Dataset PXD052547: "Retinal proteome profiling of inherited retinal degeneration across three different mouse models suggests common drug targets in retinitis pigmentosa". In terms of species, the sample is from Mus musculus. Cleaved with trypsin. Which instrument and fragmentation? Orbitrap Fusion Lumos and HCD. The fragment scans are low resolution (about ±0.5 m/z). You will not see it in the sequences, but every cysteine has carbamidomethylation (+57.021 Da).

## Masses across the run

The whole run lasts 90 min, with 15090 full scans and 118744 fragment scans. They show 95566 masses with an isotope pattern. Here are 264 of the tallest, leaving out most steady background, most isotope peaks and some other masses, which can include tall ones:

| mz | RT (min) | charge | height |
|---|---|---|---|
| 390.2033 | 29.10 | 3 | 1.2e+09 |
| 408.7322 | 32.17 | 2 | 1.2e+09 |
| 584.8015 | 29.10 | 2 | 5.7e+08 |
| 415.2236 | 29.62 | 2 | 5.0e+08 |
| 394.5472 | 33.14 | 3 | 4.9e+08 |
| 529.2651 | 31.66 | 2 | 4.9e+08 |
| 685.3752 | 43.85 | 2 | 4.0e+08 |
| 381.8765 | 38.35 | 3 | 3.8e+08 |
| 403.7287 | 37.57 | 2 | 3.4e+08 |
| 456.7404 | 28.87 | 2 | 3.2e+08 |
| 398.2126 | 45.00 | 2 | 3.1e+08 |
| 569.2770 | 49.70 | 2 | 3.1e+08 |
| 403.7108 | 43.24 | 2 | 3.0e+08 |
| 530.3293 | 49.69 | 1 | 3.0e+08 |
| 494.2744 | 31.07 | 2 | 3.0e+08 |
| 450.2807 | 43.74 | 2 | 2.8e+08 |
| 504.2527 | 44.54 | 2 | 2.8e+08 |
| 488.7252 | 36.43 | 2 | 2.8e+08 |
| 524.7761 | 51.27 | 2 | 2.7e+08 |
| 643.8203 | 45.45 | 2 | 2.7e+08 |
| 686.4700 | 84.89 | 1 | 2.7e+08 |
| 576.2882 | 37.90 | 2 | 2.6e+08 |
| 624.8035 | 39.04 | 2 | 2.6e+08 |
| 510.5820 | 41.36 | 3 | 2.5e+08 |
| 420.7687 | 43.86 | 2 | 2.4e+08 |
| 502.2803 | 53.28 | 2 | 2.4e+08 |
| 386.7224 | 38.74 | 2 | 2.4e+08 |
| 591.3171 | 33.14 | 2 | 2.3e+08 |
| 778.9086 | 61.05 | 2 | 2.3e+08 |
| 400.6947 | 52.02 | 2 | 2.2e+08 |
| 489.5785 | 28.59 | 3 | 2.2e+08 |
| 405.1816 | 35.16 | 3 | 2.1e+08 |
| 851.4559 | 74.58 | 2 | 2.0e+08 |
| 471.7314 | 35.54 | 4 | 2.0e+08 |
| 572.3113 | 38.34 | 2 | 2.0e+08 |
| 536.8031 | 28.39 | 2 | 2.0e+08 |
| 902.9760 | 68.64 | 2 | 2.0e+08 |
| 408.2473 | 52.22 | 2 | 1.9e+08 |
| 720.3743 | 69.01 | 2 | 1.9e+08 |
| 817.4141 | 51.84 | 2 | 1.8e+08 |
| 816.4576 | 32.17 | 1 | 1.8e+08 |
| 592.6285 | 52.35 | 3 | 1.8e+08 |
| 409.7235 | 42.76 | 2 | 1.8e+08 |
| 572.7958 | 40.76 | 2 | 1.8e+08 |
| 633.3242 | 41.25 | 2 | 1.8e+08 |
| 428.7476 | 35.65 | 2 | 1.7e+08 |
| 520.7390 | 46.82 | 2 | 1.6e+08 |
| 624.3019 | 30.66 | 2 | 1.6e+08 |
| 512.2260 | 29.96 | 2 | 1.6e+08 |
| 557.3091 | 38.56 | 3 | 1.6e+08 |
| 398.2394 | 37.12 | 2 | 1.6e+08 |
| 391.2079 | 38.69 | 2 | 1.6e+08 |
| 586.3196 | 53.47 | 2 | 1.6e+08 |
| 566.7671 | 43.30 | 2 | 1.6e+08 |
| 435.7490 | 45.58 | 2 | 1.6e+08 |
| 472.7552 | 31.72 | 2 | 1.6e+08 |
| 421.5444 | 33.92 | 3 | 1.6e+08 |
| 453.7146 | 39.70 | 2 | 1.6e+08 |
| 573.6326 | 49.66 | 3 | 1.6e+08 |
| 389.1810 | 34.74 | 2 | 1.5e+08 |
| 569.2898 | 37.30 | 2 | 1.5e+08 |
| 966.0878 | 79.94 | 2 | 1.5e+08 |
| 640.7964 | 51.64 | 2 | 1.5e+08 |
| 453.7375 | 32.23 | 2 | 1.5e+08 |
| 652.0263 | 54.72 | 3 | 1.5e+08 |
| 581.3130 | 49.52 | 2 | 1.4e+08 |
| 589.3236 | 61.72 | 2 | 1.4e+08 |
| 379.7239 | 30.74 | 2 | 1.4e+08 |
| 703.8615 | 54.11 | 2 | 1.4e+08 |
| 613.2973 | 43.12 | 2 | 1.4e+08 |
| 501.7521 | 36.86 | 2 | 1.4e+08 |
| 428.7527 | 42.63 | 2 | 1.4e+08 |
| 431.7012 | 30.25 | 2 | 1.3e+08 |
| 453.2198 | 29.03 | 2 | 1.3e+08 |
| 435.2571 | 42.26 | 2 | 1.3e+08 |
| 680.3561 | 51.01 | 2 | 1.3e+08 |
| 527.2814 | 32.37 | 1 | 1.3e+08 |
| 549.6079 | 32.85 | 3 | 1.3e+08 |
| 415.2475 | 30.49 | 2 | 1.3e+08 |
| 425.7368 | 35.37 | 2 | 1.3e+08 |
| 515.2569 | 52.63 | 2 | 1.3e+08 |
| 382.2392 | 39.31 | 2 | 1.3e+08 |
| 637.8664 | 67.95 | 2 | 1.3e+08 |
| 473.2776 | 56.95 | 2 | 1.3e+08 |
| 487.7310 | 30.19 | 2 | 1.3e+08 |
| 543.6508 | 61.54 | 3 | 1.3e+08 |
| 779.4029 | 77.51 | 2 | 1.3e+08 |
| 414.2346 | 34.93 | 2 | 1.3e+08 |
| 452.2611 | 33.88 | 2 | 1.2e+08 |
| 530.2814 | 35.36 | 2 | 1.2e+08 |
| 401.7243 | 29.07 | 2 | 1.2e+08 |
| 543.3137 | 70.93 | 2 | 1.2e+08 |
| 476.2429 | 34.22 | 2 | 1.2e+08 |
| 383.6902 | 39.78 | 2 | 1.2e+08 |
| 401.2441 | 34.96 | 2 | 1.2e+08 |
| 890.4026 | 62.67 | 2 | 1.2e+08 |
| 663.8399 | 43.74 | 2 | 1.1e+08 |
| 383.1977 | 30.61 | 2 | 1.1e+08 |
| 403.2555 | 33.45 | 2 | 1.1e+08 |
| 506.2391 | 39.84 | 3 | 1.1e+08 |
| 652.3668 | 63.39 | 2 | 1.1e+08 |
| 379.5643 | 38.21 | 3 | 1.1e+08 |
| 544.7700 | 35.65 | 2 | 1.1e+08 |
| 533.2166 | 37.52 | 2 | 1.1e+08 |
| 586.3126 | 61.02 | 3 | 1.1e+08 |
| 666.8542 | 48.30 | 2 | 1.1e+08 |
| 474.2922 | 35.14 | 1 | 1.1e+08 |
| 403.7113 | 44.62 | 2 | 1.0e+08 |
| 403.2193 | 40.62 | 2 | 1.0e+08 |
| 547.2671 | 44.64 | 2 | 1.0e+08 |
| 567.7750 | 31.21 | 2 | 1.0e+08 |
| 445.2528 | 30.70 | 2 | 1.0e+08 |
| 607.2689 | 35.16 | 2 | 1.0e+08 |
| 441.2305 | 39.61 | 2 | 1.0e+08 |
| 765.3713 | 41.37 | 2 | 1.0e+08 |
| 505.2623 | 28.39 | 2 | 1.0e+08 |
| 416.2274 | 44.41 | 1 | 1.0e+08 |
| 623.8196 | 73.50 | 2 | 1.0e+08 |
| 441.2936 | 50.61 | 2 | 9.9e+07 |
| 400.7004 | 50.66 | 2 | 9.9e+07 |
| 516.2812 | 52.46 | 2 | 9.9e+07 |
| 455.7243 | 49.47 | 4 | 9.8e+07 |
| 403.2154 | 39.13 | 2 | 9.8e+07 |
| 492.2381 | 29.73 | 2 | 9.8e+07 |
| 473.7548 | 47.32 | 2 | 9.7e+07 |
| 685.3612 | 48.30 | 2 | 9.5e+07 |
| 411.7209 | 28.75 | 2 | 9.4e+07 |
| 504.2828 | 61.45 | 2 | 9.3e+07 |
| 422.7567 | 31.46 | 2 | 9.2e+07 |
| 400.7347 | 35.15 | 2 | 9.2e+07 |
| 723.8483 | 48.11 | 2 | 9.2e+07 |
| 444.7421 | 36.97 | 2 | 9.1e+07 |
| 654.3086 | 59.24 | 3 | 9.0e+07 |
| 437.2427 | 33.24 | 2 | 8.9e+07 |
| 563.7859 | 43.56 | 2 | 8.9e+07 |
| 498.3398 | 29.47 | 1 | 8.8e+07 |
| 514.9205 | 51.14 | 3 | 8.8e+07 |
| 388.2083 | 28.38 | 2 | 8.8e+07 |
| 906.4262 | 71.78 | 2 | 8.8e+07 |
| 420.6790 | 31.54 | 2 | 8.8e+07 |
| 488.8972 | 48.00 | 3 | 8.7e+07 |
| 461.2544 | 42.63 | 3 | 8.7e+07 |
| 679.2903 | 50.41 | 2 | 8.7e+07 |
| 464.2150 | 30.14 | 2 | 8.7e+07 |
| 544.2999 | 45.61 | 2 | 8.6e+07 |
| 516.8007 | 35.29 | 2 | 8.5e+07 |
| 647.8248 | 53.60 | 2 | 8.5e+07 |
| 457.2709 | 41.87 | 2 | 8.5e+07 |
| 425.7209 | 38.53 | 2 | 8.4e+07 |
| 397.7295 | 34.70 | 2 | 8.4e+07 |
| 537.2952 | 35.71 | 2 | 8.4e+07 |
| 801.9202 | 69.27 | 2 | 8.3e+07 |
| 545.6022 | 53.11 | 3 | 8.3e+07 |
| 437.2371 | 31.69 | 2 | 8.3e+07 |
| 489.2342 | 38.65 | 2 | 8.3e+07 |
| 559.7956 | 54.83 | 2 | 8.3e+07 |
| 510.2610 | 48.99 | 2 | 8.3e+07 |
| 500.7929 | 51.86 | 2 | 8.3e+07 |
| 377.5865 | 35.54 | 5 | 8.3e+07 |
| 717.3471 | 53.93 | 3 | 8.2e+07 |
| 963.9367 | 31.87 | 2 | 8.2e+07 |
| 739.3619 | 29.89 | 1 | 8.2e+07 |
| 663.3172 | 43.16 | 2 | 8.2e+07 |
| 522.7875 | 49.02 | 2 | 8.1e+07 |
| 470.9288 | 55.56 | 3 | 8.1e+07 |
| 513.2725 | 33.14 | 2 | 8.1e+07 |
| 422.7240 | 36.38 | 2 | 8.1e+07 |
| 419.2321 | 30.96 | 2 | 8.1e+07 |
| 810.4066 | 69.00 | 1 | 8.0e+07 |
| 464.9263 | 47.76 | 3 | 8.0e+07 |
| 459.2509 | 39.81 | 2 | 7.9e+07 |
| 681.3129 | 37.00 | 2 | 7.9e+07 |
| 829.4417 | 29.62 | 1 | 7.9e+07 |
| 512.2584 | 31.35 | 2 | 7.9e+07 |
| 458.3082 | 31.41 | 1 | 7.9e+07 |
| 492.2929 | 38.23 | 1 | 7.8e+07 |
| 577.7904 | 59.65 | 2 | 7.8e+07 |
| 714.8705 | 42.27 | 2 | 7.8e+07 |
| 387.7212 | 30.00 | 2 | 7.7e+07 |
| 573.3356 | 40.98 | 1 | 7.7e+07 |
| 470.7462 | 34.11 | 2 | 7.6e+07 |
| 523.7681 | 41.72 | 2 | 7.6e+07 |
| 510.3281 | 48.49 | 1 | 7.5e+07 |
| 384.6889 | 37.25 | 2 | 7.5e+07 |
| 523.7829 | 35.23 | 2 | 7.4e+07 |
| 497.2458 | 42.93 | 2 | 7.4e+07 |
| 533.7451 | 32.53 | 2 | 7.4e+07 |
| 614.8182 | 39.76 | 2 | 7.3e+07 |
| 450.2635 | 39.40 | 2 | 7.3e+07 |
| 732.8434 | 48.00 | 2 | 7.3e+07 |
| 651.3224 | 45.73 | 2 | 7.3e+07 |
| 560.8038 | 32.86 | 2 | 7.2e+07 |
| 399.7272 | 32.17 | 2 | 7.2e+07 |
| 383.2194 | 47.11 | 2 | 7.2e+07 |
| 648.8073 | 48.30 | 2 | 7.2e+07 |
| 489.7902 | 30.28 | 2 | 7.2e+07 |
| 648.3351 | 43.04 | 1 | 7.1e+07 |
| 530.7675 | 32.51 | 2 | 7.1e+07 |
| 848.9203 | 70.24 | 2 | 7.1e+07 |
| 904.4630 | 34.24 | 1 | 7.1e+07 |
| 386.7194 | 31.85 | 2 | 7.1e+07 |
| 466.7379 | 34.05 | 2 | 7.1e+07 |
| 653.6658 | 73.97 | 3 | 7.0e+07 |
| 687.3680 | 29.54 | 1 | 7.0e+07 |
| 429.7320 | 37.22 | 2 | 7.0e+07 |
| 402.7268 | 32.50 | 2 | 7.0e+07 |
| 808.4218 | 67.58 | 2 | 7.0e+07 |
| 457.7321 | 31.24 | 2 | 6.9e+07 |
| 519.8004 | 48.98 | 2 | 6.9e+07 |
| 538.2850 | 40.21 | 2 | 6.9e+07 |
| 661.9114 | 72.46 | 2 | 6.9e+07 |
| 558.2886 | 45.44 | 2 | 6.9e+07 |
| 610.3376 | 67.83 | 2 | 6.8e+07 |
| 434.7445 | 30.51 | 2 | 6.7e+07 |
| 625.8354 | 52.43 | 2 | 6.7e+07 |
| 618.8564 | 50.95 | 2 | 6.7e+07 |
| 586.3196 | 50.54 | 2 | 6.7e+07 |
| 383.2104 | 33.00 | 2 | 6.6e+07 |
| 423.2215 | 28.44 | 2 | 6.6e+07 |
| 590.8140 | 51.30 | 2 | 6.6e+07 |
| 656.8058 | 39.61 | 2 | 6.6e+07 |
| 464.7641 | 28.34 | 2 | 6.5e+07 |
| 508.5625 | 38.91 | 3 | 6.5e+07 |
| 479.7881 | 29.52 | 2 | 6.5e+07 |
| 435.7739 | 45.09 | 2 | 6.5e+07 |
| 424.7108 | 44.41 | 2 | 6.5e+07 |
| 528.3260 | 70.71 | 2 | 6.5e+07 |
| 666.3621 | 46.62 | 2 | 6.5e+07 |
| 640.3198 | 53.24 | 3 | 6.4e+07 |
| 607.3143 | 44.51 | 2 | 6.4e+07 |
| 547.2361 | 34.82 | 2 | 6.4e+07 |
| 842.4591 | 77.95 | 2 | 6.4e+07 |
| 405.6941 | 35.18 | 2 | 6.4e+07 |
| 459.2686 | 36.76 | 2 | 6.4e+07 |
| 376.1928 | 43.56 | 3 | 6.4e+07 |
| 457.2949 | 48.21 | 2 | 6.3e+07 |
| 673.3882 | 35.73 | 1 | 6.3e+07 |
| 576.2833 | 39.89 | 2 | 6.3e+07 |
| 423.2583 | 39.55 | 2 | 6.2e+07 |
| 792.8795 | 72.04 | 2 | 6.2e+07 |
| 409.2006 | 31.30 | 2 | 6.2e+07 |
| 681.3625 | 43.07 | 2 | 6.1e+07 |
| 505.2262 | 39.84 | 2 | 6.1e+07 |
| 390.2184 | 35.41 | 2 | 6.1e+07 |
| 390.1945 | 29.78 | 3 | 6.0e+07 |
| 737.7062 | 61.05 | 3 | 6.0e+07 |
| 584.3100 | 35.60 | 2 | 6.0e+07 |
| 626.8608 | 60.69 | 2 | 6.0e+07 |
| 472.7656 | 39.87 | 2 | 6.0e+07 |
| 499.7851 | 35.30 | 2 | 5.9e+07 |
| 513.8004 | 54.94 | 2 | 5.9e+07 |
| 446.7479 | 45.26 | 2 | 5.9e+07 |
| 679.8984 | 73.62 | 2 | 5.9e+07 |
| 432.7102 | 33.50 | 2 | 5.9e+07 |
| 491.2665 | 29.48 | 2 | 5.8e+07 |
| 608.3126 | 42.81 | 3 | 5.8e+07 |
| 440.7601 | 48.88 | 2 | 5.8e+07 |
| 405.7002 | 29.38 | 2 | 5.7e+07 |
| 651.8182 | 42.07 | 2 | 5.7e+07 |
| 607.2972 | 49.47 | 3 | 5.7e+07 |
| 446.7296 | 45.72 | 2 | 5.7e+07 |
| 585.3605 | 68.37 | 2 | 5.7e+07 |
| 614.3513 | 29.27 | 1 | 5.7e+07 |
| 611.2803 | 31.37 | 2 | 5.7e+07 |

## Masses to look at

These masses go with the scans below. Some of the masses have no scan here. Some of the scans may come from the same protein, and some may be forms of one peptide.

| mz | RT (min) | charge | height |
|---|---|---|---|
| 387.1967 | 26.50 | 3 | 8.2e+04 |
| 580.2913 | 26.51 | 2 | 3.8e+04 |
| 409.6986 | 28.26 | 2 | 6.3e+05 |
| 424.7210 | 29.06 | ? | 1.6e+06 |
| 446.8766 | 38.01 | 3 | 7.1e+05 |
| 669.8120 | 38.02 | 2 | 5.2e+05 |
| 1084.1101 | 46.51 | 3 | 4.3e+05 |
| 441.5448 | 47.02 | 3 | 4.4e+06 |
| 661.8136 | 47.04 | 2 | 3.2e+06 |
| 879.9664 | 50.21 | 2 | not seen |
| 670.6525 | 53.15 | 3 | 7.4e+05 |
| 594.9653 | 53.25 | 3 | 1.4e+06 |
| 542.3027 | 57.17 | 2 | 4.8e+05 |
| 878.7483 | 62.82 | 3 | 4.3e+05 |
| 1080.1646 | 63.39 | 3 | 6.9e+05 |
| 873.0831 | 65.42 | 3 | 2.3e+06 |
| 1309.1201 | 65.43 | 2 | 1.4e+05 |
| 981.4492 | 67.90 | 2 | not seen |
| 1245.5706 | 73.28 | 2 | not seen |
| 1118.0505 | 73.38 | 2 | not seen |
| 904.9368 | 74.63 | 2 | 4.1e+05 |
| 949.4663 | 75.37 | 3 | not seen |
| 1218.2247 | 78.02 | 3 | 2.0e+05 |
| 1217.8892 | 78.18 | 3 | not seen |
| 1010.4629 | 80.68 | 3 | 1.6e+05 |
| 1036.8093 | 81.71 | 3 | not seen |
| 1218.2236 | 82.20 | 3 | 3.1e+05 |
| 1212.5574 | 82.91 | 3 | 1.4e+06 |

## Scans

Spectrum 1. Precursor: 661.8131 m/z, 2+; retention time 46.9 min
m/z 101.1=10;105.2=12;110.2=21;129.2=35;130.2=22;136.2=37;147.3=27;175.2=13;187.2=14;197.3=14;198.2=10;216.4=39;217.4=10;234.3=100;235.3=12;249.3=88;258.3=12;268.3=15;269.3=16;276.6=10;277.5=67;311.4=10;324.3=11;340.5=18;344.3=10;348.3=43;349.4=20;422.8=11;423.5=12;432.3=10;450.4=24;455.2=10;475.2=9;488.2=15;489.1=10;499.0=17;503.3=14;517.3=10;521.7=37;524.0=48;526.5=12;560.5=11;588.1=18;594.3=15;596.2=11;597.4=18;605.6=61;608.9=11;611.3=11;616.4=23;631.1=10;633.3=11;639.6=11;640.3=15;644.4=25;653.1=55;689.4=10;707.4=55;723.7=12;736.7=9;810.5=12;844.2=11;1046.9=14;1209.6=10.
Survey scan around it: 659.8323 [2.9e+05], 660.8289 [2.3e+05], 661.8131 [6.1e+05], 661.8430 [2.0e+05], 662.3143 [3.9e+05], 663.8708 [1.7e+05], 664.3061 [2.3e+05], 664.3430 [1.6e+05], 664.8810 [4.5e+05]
Fragment assignments: 110.2 [imm. H]; 129.2 [y1-H2O]; 136.2 [imm. Y]; 147.3 [y1]; 234.3 [y2]; 249.3 [a2]; 277.5 [b2]; 348.3 [b3]; 349.4 [y3]; 422.8 [y7++]; 450.4 [y4]; 521.7 [y5]; 524.0 [y9++]; 605.6 [y10++]; 616.4 [b5]; 653.1 [prec-H2O++]; 707.4 [y6]; 1209.6 [y10]
Assignment: IYAMHWATDSK
Est. probability: 0.99

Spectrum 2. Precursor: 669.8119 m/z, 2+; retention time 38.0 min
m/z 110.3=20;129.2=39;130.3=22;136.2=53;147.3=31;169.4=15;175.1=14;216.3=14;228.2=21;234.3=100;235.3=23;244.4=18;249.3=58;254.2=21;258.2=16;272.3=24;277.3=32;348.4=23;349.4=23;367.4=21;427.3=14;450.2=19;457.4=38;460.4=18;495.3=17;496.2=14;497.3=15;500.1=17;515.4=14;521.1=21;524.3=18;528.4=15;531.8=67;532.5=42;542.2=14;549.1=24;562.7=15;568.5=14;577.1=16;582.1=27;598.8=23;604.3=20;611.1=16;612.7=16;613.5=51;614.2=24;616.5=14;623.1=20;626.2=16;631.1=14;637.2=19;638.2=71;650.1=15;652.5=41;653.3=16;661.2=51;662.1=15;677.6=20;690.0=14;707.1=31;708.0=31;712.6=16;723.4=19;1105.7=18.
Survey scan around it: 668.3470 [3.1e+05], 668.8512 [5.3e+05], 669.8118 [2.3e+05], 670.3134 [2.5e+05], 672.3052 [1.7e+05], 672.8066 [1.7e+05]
Compared with scan 1, the neutral mass is about 16.00 Da heavier. Recurring here: that scan's b2, b3, y1, y2, y3 and y4. Moved by the same mass, divided by the ion's charge: scan 1's y9++ to 531.8, y10++ to 613.5.
Fragment assignments: 110.3 [imm. H]; 129.2 [y1-H2O]; 136.2 [imm. Y]; 147.3 [y1]; 216.3 [y2-H2O]; 234.3 [y2]; 249.3 [a2]; 277.3 [b2]; 348.4 [b3]; 349.4 [y3]; 450.2 [y4]; 495.3 [b4]; 531.8 [y9++]; 613.5 [y10++]; 661.2 [prec-H2O++]; 1105.7 [b9]
Assignment: IYAM(ox)HWATDSK
Est. probability: 0.99

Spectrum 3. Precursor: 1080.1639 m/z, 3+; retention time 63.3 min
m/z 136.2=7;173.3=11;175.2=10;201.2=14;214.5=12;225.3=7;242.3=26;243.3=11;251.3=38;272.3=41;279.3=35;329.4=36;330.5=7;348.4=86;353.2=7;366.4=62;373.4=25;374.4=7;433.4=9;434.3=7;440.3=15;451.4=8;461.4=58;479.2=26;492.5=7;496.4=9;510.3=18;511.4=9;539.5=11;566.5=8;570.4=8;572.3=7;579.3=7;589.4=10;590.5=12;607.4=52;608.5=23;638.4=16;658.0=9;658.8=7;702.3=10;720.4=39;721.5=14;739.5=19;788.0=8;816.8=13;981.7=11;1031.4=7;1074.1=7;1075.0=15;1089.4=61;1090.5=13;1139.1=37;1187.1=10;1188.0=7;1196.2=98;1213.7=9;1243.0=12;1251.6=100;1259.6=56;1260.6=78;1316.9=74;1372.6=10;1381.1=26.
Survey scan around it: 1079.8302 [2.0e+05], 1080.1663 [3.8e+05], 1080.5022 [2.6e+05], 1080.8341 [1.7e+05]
Fragment assignments: 136.2 [imm. Y]; 175.2 [y1]; 251.3 [a2]; 272.3 [y2]; 279.3 [b2]; 366.4 [b3]; 373.4 [y3]; 374.4 [y3 iso1]; 451.4 [a4]; 461.4 [b4-H2O]; 479.2 [b4]; 492.5 [y4-H2O]; 510.3 [y4]; 579.3 [a5]; 589.4 [b5-H2O]; 590.5 [b5-NH3]; 607.4 [b5]; 608.5 [b5 iso1]; 638.4 [y5]; 658.0 [y11++]; 720.4 [b6]; 721.5 [b6 iso1]; 739.5 [y6]; 788.0 [y13++]; 816.8 [y14++]; 1074.1 [prec-H2O+++]; 1089.4 [y19++]; 1213.7 [y10]; 1259.6 [y22++]
Assignment: DYSLQIQNVDVTDDGPYTCSVQTQHTPR picked at isotope +1
Est. probability: 0.40
Could also be: DYSLQIQNVDVTDDGPYTCSVQ(deam)TQHTPR, probability 0.25; DYSLQIQN(deam)VDVTDDGPYTCSVQTQHTPR, probability 0.05; another sequence or form, probability 0.30

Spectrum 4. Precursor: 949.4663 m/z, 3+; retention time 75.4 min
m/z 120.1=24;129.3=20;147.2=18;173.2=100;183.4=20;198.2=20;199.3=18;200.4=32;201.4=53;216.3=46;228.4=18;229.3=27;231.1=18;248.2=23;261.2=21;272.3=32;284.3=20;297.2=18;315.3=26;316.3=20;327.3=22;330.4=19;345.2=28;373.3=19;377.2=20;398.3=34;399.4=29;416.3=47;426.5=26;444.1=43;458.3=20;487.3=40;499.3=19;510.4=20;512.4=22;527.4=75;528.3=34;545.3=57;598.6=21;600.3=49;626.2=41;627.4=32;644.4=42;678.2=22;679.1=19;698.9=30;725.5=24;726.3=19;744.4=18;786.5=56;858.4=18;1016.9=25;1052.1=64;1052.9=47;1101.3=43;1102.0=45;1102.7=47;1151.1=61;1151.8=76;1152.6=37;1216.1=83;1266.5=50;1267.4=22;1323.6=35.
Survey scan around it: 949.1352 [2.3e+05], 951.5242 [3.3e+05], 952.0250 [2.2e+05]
Fragment assignments: 120.1 [imm. F]; 173.2 [a2]; 272.3 [y2]; 297.2 [b3-H2O]; 315.3 [b3]; 373.3 [y3]; 416.3 [b4]; 487.3 [y4]; 545.3 [b5]; 600.3 [y5]; 644.4 [b6]; 725.5 [b7-H2O]; 786.5 [y6]; 1016.9 [y17++]; 1102.0 [y19++]; 1151.8 [y20++]; 1216.1 [y21++]; 1266.5 [y22++]; 1323.6 [y23++]
Assignment: SINTEVVACSVDSQ(deam)FTHLAWINTPR
Est. probability: 0.55
Could also be: another sequence or form, probability 0.45

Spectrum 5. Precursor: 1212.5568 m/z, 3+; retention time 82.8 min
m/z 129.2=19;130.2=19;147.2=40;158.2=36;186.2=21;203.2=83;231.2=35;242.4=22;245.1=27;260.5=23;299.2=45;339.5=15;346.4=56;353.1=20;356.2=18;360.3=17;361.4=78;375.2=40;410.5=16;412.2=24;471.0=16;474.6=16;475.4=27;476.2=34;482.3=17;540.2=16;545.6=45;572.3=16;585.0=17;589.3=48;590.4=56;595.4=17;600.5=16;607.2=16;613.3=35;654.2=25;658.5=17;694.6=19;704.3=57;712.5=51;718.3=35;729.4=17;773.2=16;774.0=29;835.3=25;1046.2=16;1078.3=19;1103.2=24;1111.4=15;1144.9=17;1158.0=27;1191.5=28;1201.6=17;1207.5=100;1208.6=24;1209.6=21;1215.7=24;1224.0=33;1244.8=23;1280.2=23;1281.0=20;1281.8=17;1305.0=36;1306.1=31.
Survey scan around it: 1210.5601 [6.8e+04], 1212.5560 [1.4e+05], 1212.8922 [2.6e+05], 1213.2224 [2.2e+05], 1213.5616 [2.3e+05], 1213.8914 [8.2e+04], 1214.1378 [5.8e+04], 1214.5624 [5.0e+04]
Fragment assignments: 129.2 [y1-H2O]; 147.2 [y1]; 203.2 [a2]; 231.2 [b2]; 346.4 [b3]; 361.4 [y3]; 475.4 [b4 or y8++]; 476.2 [y4]; 572.3 [b5-H2O or y5-NH3]; 589.3 [y5]; 590.4 [b5]; 704.3 [y6]; 718.3 [b6]; 835.3 [y7]; 1046.2 [b18++]; 1224.0 [b21++]; 1280.2 [b22++]; 1305.0 [y11]; 1306.1 [y11 iso1]
Assignment: MVDEDQDEEEEKDSILGQLQNLQNMDLDTIK
Est. probability: 0.99

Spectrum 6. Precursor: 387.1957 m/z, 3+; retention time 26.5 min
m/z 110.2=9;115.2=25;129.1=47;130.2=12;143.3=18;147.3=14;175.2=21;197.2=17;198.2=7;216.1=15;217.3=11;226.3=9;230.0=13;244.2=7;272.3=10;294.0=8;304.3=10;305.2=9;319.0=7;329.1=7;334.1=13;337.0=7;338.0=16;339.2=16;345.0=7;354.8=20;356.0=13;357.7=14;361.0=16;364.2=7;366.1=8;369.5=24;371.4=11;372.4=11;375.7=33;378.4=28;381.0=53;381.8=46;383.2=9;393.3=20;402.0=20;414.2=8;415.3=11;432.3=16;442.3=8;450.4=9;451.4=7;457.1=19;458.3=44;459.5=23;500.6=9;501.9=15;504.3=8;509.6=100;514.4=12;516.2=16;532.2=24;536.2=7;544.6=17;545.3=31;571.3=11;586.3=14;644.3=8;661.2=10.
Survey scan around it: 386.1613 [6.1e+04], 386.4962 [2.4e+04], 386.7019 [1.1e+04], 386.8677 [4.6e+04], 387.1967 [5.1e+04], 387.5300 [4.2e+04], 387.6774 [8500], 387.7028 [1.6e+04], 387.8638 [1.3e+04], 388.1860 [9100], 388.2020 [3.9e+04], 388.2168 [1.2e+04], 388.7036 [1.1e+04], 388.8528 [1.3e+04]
Fragment assignments: 115.2 [a2]; 143.3 [b2]; 175.2 [y1]; 294.0 [y5++]; 402.0 [y7++]; 458.3 [y4]; 509.6 [y9++]; 586.3 [y5]
Assignment: AASQTDKPADR
Est. probability: 0.99

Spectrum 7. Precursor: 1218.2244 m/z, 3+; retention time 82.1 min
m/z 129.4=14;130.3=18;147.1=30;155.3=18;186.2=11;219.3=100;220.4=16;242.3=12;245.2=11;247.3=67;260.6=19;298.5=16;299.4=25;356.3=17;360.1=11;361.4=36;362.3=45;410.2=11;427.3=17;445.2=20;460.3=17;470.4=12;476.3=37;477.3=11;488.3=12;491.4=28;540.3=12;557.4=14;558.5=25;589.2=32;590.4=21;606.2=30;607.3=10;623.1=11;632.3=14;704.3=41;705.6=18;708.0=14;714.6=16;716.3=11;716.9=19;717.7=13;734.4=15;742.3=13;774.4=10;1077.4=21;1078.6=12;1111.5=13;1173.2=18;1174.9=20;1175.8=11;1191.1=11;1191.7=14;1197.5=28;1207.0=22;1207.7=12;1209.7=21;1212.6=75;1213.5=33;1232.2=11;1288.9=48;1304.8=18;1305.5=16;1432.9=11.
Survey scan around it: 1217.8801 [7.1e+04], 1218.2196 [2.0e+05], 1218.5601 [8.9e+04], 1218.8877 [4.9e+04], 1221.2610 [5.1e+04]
Fragment assignments: 147.1 [y1]; 219.3 [a2]; 242.3 [y2-H2O]; 247.3 [b2]; 361.4 [y3]; 362.3 [b3]; 476.3 [y4]; 477.3 [y4 iso1]; 491.4 [b4]; 589.2 [y5]; 606.2 [b5]; 607.3 [b5 iso1]; 704.3 [y6]; 716.3 [b6-H2O]; 716.9 [y12++]; 734.4 [b6]; 1077.4 [y9]; 1174.9 [b20++]; 1304.8 [y11]; 1432.9 [y12]
Assignment: M(ox)VDEDQDEEEEKDSILGQLQNLQNMDLDTIK picked at isotope +1
Est. probability: 0.80
Could also be: M(ox)VDEDQDEEEEKDSILGQ(deam)LQNLQNMDLDTIK, probability 0.05; another sequence or form, probability 0.15

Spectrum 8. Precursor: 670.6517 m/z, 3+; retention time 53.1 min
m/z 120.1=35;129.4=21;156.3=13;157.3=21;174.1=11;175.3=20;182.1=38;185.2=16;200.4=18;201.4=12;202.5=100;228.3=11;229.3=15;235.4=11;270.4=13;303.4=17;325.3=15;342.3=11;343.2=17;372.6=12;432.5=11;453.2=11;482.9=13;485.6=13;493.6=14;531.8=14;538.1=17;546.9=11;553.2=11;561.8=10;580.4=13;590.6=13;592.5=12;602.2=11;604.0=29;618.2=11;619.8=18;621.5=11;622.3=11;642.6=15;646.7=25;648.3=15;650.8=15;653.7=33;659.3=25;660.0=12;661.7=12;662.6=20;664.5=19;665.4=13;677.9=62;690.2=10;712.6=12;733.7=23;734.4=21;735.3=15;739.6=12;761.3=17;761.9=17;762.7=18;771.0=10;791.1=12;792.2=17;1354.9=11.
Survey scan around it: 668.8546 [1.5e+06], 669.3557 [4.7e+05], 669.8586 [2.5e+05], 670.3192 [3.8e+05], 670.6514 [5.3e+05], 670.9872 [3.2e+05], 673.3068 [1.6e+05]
Fragment assignments: 120.1 [imm. F]; 157.3 [y1-H2O]; 174.1 [a2]; 175.3 [y1]; 185.2 [b2-NH3]; 202.5 [b2]; 303.4 [y2]; 432.5 [y3]; 580.4 [b10-H2O++]; 619.8 [y10++]; 664.5 [prec-H2O+++]; 791.1 [y13++]
Assignment: SNLNNIDFQMAAEEEKR picked at isotope +1
Est. probability: 0.70
Could also be: SNLNNIDFQ(deam)MAAEEEKR, probability 0.15; another sequence or form, probability 0.15

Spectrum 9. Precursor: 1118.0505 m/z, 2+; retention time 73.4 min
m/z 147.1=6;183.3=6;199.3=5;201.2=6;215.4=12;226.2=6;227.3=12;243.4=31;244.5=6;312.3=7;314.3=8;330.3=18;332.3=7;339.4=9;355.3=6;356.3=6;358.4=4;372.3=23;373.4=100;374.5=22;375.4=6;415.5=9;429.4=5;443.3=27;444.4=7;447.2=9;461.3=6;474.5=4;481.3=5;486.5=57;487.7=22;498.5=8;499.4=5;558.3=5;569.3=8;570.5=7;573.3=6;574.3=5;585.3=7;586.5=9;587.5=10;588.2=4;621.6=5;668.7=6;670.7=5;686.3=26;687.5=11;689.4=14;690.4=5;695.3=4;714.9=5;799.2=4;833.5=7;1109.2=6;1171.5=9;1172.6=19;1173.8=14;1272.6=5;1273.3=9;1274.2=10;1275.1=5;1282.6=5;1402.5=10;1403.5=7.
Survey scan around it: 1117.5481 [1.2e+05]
Fragment assignments: 147.1 [y1]; 215.4 [a2]; 243.4 [b2]; 356.3 [y3-NH3]; 372.3 [b3]; 373.4 [y3]; 374.5 [y3 iso1]; 415.5 [a4]; 443.3 [b4]; 444.4 [b4 iso1]; 486.5 [y4]; 585.3 [y5]; 586.5 [y10++]; 668.7 [y6-H2O]; 686.3 [y6]; 687.5 [y6 iso1]; 689.4 [b6]; 690.4 [b6 iso1]; 1171.5 [y10]
Assignment: IEEAMDGSETPQLFTVLPEK picked at isotope +1
Est. probability: 0.85
Could also be: another sequence or form, probability 0.15

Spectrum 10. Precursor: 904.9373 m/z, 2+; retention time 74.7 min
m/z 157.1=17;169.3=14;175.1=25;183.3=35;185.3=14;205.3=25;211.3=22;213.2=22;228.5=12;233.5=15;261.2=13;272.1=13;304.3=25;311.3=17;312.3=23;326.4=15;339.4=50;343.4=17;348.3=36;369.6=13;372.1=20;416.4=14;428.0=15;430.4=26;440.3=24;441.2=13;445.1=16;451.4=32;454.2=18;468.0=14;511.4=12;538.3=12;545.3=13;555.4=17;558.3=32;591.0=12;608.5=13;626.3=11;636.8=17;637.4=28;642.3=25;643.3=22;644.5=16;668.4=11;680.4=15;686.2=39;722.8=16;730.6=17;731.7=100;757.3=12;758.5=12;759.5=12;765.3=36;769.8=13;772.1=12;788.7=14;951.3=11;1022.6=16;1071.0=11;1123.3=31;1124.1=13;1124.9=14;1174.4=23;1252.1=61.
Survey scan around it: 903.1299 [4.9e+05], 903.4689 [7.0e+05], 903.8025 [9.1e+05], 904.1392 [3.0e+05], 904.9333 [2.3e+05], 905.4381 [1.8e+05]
Fragment assignments: 175.1 [y1]; 205.3 [a2]; 304.3 [y2]; 348.3 [b3]; 445.1 [b4]; 451.4 [y3]; 558.3 [b5]; 637.4 [y4]; 668.4 [b6-H2O]; 686.2 [b6]; 731.7 [y12++]; 765.3 [y5]; 1022.6 [y8]; 1123.3 [y9]; 1252.1 [y10]
Assignment: TMDPLQTASVQWFER
Est. probability: 0.99

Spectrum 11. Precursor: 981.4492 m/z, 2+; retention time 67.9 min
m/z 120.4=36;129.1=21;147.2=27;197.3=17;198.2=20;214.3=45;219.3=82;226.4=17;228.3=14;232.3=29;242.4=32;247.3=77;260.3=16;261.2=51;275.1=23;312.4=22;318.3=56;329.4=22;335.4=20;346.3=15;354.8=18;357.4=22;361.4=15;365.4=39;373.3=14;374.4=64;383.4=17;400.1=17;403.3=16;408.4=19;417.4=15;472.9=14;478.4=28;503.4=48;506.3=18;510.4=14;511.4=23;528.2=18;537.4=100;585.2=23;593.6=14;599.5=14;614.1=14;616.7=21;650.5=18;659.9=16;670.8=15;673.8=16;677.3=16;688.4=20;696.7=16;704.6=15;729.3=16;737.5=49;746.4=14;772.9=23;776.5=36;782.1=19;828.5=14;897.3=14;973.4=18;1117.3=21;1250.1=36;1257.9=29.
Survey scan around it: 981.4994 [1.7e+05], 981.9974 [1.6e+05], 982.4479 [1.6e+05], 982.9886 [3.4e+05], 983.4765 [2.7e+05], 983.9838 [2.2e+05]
Fragment assignments: 147.2 [y1]; 219.3 [a2]; 242.4 [y2-H2O]; 247.3 [b2]; 260.3 [y2]; 318.3 [b3]; 374.4 [y3]; 478.4 [b4]; 537.4 [y4]; 650.5 [y5]; 737.5 [y6]
Assignment: FVACGGLDNMCSIYNLK
Est. probability: 0.99

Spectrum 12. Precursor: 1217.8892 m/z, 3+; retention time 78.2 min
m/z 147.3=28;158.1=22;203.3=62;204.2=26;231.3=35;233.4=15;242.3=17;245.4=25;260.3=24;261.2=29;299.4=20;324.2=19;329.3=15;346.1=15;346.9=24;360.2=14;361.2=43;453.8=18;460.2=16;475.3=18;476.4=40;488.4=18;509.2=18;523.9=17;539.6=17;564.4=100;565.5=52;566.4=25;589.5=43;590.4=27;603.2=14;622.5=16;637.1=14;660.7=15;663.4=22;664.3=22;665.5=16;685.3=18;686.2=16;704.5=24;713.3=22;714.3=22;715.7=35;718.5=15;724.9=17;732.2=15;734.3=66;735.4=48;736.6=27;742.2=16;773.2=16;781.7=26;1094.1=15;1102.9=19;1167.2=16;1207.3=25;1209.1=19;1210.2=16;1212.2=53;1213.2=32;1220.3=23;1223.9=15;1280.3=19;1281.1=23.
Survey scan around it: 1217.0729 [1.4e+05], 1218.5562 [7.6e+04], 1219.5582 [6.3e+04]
Against scan 5, the neutral mass is about 16.00 Da heavier. Recurring here: scan 5's b6, b21++, b22++, y1, y3, y4, y5 and y6.
Fragment assignments: 147.3 [y1]; 203.3 [a2]; 231.3 [b2]; 242.3 [y2-H2O]; 260.3 [y2]; 346.1 [b3]; 361.2 [y3]; 475.3 [b4]; 476.4 [y4]; 589.5 [y5]; 704.5 [y6]; 718.5 [b6]; 781.7 [y13++]; 1102.9 [b19++ or y28+++]; 1212.2 [prec-H2O+++]; 1223.9 [b21++]; 1280.3 [b22++]
Assignment: MVDEDQDEEEEKDSILGQLQNLQNM(ox)DLDTIK
Est. probability: 0.99

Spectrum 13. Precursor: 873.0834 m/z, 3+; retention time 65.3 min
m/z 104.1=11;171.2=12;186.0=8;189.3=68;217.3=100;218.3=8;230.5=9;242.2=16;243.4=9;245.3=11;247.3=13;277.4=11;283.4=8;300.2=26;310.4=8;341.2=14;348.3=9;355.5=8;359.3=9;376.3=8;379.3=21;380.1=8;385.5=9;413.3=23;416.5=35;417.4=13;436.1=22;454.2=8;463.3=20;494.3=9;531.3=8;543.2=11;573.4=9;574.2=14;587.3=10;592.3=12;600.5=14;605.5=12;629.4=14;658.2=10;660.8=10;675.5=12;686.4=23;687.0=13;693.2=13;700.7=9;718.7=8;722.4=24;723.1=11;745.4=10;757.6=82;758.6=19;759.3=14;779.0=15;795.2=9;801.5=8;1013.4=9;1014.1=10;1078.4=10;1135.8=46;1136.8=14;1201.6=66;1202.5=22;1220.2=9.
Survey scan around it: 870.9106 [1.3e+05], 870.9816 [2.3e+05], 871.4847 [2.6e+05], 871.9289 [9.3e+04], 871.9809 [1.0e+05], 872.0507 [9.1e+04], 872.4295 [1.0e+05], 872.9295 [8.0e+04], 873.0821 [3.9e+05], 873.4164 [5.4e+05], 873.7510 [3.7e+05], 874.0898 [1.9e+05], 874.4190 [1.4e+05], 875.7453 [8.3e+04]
Fragment assignments: 104.1 [imm. M]; 189.3 [a2]; 217.3 [b2]; 348.3 [b3]; 379.3 [y6++]; 416.5 [y3]; 417.4 [y3 iso1]; 436.1 [y7++]; 463.3 [b4]; 531.3 [y4]; 543.2 [y9++]; 574.2 [b5-H2O]; 592.3 [b5]; 658.2 [y11++]; 686.4 [y12++]; 693.2 [b6]; 722.4 [y13++]; 757.6 [y6]; 758.6 [y6 iso1]; 1078.4 [y19++]; 1135.8 [y20++]; 1201.6 [y21++]
Assignment: SEMDETQIQLAGDDVDLPEDLRK
Est. probability: 0.99

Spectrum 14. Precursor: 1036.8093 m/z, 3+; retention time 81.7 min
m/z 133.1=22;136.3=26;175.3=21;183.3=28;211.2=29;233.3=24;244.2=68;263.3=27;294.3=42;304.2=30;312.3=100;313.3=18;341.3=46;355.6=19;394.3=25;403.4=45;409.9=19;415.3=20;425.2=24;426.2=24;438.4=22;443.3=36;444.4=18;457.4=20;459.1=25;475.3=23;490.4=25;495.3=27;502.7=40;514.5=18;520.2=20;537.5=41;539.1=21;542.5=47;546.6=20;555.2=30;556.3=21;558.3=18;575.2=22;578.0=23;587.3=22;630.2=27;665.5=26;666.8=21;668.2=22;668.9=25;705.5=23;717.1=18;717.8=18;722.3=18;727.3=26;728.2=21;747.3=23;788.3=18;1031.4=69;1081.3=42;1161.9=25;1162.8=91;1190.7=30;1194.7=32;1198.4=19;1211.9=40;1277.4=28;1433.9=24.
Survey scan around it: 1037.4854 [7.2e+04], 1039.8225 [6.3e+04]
Fragment assignments: 136.3 [imm. Y]; 175.3 [y1]; 244.2 [b2]; 294.3 [y2-H2O]; 312.3 [y2]; 341.3 [b3]; 537.5 [b5-H2O]; 1031.4 [y18++]; 1190.7 [y10]; 1211.9 [y21++]; 1277.4 [y22++]
Assignment: DQPLTMVYVPDGGYSYMTTDATEFLHR picked at isotope +1
Est. probability: 0.30
Could also be: another sequence or form, probability 0.70

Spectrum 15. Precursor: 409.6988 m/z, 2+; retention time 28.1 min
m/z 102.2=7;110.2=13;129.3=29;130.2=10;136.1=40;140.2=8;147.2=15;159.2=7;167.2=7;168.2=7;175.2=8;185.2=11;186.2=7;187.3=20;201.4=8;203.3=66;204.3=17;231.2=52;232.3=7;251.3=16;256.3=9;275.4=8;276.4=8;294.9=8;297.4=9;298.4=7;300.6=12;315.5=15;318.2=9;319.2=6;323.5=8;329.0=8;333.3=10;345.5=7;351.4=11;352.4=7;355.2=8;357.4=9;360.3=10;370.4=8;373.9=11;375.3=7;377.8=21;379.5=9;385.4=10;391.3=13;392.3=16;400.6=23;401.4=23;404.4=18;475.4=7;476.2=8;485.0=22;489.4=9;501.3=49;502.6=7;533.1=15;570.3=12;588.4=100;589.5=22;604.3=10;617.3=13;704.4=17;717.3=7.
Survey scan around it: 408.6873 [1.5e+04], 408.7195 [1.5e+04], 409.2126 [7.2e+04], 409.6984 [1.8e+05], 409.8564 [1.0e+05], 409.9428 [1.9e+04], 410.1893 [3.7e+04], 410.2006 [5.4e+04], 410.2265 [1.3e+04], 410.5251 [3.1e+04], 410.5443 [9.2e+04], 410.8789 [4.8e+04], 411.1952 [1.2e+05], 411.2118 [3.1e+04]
Fragment assignments: 129.3 [y1-H2O]; 147.2 [y1]; 203.3 [a2]; 204.3 [y2]; 231.2 [b2]; 251.3 [y5++]; 294.9 [y6++]; 318.2 [b3]; 333.3 [y3]; 404.4 [y4]; 501.3 [y5]; 588.4 [y6]; 589.5 [y6 iso1]
Assignment: TESPAEGK
Est. probability: 0.99

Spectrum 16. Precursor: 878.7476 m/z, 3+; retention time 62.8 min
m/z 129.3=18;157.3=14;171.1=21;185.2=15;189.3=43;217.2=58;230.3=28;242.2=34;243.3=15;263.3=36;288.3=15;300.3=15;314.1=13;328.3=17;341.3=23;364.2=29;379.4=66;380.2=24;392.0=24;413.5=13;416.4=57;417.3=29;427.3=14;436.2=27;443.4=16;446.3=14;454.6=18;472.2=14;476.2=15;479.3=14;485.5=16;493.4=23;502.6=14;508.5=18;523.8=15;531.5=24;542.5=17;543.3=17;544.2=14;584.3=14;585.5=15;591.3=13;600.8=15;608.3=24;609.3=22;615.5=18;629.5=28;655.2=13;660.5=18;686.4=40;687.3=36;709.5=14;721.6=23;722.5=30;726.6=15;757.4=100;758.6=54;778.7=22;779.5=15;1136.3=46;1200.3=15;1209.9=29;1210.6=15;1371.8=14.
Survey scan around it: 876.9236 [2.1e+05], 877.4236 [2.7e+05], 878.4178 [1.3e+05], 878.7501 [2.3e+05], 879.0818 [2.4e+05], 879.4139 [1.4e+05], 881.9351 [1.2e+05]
Fragment assignments: 217.2 [b2]; 364.2 [b3]; 379.4 [y6++]; 416.4 [y3]; 479.3 [b4]; 493.4 [y8++]; 531.5 [y4]; 608.3 [b5]; 660.5 [y5]; 686.4 [y12++]; 757.4 [y6]; 758.6 [y6 iso1]; 778.7 [y14++]; 1200.3 [y21-H2O++]; 1371.8 [y12]
Assignment: SEM(ox)DETQIQLAGDDVDLPEDLRK picked at isotope +1
Est. probability: 0.80
Could also be: SEM(ox)DETQ(deam)IQLAGDDVDLPEDLRK, probability 0.05; another sequence or form, probability 0.15

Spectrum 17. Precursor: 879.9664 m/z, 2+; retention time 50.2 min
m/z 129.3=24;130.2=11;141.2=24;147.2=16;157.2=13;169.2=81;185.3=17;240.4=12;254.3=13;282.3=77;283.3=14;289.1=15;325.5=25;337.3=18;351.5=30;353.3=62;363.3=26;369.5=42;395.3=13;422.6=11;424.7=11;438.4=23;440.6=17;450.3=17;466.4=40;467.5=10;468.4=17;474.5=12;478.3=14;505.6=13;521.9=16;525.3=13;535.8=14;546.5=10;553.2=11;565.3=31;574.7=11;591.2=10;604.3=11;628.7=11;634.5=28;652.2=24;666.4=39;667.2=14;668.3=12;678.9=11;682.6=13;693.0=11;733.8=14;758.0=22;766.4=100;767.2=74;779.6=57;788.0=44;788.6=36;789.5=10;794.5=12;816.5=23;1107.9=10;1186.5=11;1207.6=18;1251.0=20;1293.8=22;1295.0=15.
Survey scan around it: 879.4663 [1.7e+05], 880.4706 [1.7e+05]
Fragment assignments: 129.3 [y1-H2O]; 147.2 [y1]; 157.2 [a2]; 185.3 [b2]; 254.3 [a3]; 282.3 [b3]; 353.3 [b4]; 363.3 [y3]; 438.4 [a5]; 466.4 [b5]; 467.5 [b5 iso1]; 478.3 [y4]; 525.3 [a6]; 565.3 [y5]; 634.5 [b7-H2O]; 666.4 [y6]; 667.2 [y6 iso1]; 788.0 [y15++]; 794.5 [y7]; 1293.8 [y12]; 1295.0 [y12 iso1]
Assignment: LAPALSVK(carb)AAQTSDSEK
Est. probability: 0.90

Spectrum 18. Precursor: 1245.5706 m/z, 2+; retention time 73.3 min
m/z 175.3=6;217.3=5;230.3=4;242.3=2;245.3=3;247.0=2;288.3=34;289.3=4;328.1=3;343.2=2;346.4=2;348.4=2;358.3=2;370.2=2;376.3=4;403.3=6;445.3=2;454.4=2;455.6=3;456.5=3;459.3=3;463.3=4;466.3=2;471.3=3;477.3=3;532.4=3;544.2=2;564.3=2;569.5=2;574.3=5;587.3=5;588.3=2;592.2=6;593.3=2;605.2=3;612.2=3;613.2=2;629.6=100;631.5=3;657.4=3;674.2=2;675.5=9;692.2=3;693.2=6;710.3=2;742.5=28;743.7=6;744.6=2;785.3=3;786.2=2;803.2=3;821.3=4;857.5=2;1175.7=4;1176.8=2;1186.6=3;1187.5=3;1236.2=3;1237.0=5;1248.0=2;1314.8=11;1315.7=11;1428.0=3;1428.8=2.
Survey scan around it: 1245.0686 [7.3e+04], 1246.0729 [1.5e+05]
Fragment assignments: 175.3 [y1]; 217.3 [b2]; 288.3 [y2]; 348.4 [b3]; 403.3 [y3]; 445.3 [b4-H2O]; 463.3 [b4]; 532.4 [y4]; 564.3 [a5]; 574.3 [b5-H2O]; 592.2 [b5]; 593.3 [b5 iso1]; 629.6 [y5]; 675.5 [b6-H2O]; 693.2 [b6]; 742.5 [y6]; 743.7 [y6 iso1]; 821.3 [b7]; 857.5 [y7]; 1175.7 [b10]; 1176.8 [b10 iso1]; 1186.6 [y10]; 1187.5 [y10 iso1]; 1236.2 [prec-H2O++]; 1314.8 [y12]; 1315.7 [y12 iso1]; 1428.0 [y13]; 1428.8 [y13 iso1]
Assignment: SEMDETQIQLAGDDVDLPEDLR picked at isotope +1
Est. probability: 0.85
Could also be: another sequence or form, probability 0.15

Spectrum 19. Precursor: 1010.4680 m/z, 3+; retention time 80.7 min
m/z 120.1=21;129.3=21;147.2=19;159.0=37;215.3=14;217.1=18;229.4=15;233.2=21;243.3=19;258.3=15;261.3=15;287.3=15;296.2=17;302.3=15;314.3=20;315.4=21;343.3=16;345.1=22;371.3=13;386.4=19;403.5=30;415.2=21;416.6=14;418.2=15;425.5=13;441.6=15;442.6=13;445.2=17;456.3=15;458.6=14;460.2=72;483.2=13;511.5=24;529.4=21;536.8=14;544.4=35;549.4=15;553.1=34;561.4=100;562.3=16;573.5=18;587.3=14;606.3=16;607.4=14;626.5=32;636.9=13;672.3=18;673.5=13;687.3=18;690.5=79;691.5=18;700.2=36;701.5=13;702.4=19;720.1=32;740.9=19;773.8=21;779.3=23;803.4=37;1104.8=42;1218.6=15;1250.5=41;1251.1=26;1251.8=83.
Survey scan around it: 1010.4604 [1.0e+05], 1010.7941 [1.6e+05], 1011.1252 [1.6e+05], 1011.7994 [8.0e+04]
Fragment assignments: 120.1 [imm. F]; 147.2 [y1]; 159.0 [imm. W]; 233.2 [a2]; 243.3 [b2-H2O]; 258.3 [y2-NH3]; 261.3 [b2]; 403.5 [y3]; 460.2 [y4]; 553.1 [y9++]; 561.4 [y5]; 562.3 [y5 iso1]; 587.3 [b5-H2O]; 672.3 [y6-H2O]; 690.5 [y6]; 691.5 [y6 iso1]; 702.4 [b6-NH3]; 803.4 [y7]; 1104.8 [y9 or b20-H2O++]
Assignment: FLDDNNIVTSSGDTTCALWDIETGQQK picked at isotope +1
Est. probability: 0.65
Could also be: FLDDN(deam)NIVTSSGDTTCALWDIETGQQK, probability 0.15; another sequence or form, probability 0.20

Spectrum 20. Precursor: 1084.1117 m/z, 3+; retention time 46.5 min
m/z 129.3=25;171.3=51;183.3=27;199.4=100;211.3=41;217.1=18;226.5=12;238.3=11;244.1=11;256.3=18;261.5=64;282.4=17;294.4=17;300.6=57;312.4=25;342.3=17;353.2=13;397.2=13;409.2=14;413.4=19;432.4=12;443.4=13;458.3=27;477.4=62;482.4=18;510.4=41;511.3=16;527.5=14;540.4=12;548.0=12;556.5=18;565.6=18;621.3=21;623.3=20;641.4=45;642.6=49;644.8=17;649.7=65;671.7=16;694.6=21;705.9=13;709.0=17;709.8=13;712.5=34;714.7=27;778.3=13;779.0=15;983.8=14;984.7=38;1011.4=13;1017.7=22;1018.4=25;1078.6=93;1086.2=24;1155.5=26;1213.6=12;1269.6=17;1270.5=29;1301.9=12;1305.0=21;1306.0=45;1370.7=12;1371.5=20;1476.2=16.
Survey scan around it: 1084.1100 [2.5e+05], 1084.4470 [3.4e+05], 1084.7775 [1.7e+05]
Fragment assignments: 129.3 [y1-H2O]; 171.3 [a2]; 199.4 [b2]; 261.5 [y2]; 282.4 [b3-H2O]; 300.6 [b3]; 458.3 [y8++]; 477.4 [y4]; 510.4 [b5]; 511.3 [b5 iso1]; 565.6 [b11++]; 641.4 [b6]; 649.7 [y6]; 694.6 [b7-H2O]; 712.5 [b7]; 778.3 [y7]; 1269.6 [y23++]; 1305.0 [y24++]; 1370.7 [y25++]
Assignment: TPTPLMANDSTETSEAGEEEEDHEGDSENK picked at isotope +1
Est. probability: 0.90

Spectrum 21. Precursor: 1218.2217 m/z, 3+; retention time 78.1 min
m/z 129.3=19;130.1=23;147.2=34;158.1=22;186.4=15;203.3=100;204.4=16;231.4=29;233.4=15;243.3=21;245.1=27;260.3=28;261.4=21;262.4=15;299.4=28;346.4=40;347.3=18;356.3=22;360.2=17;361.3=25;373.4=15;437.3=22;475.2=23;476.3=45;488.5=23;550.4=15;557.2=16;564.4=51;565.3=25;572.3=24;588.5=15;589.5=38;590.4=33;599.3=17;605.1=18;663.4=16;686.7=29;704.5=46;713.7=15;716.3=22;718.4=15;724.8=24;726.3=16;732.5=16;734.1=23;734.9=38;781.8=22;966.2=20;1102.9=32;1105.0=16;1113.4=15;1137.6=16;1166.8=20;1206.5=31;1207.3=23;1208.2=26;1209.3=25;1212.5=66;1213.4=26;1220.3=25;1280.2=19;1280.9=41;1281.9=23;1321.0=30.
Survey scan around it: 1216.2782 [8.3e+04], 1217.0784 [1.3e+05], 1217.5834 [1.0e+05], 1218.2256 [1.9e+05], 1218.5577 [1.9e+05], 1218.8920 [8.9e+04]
Fragment assignments: 129.3 [y1-H2O]; 130.1 [y1-NH3]; 147.2 [y1]; 203.3 [a2]; 231.4 [b2]; 243.3 [y2-NH3]; 260.3 [y2]; 346.4 [b3]; 361.3 [y3]; 475.2 [b4]; 476.3 [y4]; 572.3 [b5-H2O]; 589.5 [y5]; 704.5 [y6]; 718.4 [b6]; 781.8 [y13++]; 1102.9 [b19++]; 1166.8 [b20++]; 1206.5 [y10]; 1280.2 [b22++]; 1321.0 [y11]
Assignment: MVDEDQDEEEEKDSILGQLQNLQNM(ox)DLDTIK picked at isotope +1
Est. probability: 0.70
Could also be: MVDEDQDEEEEKDSILGQ(deam)LQNLQNM(ox)DLDTIK, probability 0.05; another sequence or form, probability 0.25

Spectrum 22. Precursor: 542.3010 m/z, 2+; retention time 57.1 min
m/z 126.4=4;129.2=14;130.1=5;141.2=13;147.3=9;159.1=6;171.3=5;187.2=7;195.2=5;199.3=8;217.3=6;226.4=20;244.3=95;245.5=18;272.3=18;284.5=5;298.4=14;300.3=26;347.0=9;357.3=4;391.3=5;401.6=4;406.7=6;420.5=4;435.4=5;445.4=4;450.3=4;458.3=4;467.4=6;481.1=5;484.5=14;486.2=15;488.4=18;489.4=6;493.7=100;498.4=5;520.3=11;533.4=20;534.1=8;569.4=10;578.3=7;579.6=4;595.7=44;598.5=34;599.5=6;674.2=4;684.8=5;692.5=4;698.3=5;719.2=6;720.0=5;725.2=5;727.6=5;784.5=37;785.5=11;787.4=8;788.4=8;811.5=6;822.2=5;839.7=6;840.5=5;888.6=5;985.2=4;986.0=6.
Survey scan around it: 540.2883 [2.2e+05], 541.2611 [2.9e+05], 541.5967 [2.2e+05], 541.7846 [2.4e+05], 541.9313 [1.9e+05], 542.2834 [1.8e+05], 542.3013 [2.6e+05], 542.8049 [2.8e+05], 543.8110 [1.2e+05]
Fragment assignments: 129.2 [y1-H2O]; 147.3 [y1]; 226.4 [b2-H2O]; 244.3 [b2]; 458.3 [a4]; 486.2 [b4]; 533.4 [prec-H2O++]; 598.5 [y5]
Assignment: ENLELQPLK
Est. probability: 0.90

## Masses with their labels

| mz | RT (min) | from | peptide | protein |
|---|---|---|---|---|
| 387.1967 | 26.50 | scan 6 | AASQTDKPADR | Evl |
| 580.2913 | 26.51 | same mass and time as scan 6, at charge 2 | AASQTDKPADR | Evl |
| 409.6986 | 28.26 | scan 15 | TESPAEGK | Matr3 |
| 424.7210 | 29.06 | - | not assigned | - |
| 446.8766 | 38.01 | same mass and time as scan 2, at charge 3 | IYAM(ox)HWATDSK | Gnb3 |
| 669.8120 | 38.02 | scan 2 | IYAM(ox)HWATDSK | Gnb3 |
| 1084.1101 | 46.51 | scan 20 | TPTPLMANDSTETSEAGEEEEDHEGDSENK picked at isotope +1 | Vat1l |
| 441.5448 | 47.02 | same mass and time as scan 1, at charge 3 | IYAMHWATDSK | Gnb3 |
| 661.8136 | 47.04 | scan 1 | IYAMHWATDSK | Gnb3 |
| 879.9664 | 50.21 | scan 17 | LAPALSVK(carb)AAQTSDSEK | Taldo1 |
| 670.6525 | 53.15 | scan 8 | SNLNNIDFQMAAEEEKR picked at isotope +1 (uncertain) | Adsl |
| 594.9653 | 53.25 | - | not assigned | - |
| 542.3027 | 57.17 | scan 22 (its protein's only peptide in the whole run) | ENLELQPLK | Cage1 (rests on one peptide) |
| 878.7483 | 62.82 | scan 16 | SEM(ox)DETQIQLAGDDVDLPEDLRK picked at isotope +1 (modification uncertain) | Cplx4 |
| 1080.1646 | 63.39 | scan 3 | DYSLQIQNVDVTDDGPYTCSVQTQHTPR picked at isotope +1 (only a guess) | Negr1, if the peptide is right |
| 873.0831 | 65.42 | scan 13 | SEMDETQIQLAGDDVDLPEDLRK | Cplx4 |
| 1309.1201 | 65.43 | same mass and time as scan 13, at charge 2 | SEMDETQIQLAGDDVDLPEDLRK | Cplx4 |
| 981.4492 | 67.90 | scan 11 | FVACGGLDNMCSIYNLK | Gnb3 |
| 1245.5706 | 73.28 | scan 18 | SEMDETQIQLAGDDVDLPEDLR picked at isotope +1 | Cplx4 |
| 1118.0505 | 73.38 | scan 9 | IEEAMDGSETPQLFTVLPEK picked at isotope +1 | Sf3b2 |
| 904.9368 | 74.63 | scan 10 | TMDPLQTASVQWFER | Adsl |
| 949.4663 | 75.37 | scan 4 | SINTEVVACSVDSQ(deam)FTHLAWINTPR (uncertain) | Prdx4, if the peptide is right |
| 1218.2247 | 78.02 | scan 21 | MVDEDQDEEEEKDSILGQLQNLQNM(ox)DLDTIK picked at isotope +1 (uncertain) | Cplx4, if the peptide is right |
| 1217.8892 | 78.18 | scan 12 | MVDEDQDEEEEKDSILGQLQNLQNM(ox)DLDTIK | Cplx4 |
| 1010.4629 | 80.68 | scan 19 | FLDDNNIVTSSGDTTCALWDIETGQQK picked at isotope +1 (uncertain) | Gnb3 |
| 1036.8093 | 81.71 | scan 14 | DQPLTMVYVPDGGYSYMTTDATEFLHR picked at isotope +1 (only a guess) | Fcsk, if the peptide is right |
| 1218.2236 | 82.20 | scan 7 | M(ox)VDEDQDEEEEKDSILGQLQNLQNMDLDTIK picked at isotope +1 (modification uncertain) | Cplx4 |
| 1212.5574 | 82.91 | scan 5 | MVDEDQDEEEEKDSILGQLQNLQNMDLDTIK | Cplx4 |

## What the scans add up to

- Scans 1, 2, 11 and 19: 3 peptides of Guanine nucleotide-binding protein G(I)/G(S)/G(T) subunit beta-3 (Gnb3, Q61011). These scans cover residues 58-68, 111-127 and 151-177 of its 340 residues.
- Scans 5, 7, 12, 13, 16 and 18: 3 peptides of Complexin-4 (Cplx4, Q80WM3). These scans cover residues 86-139 of its 160 residues. Scan 21 may belong here too.
- Scans 8 and 10: 2 peptides of Adenylosuccinate lyase (Adsl, P54822). These scans cover residues 67-83 and 315-329 of its 484 residues.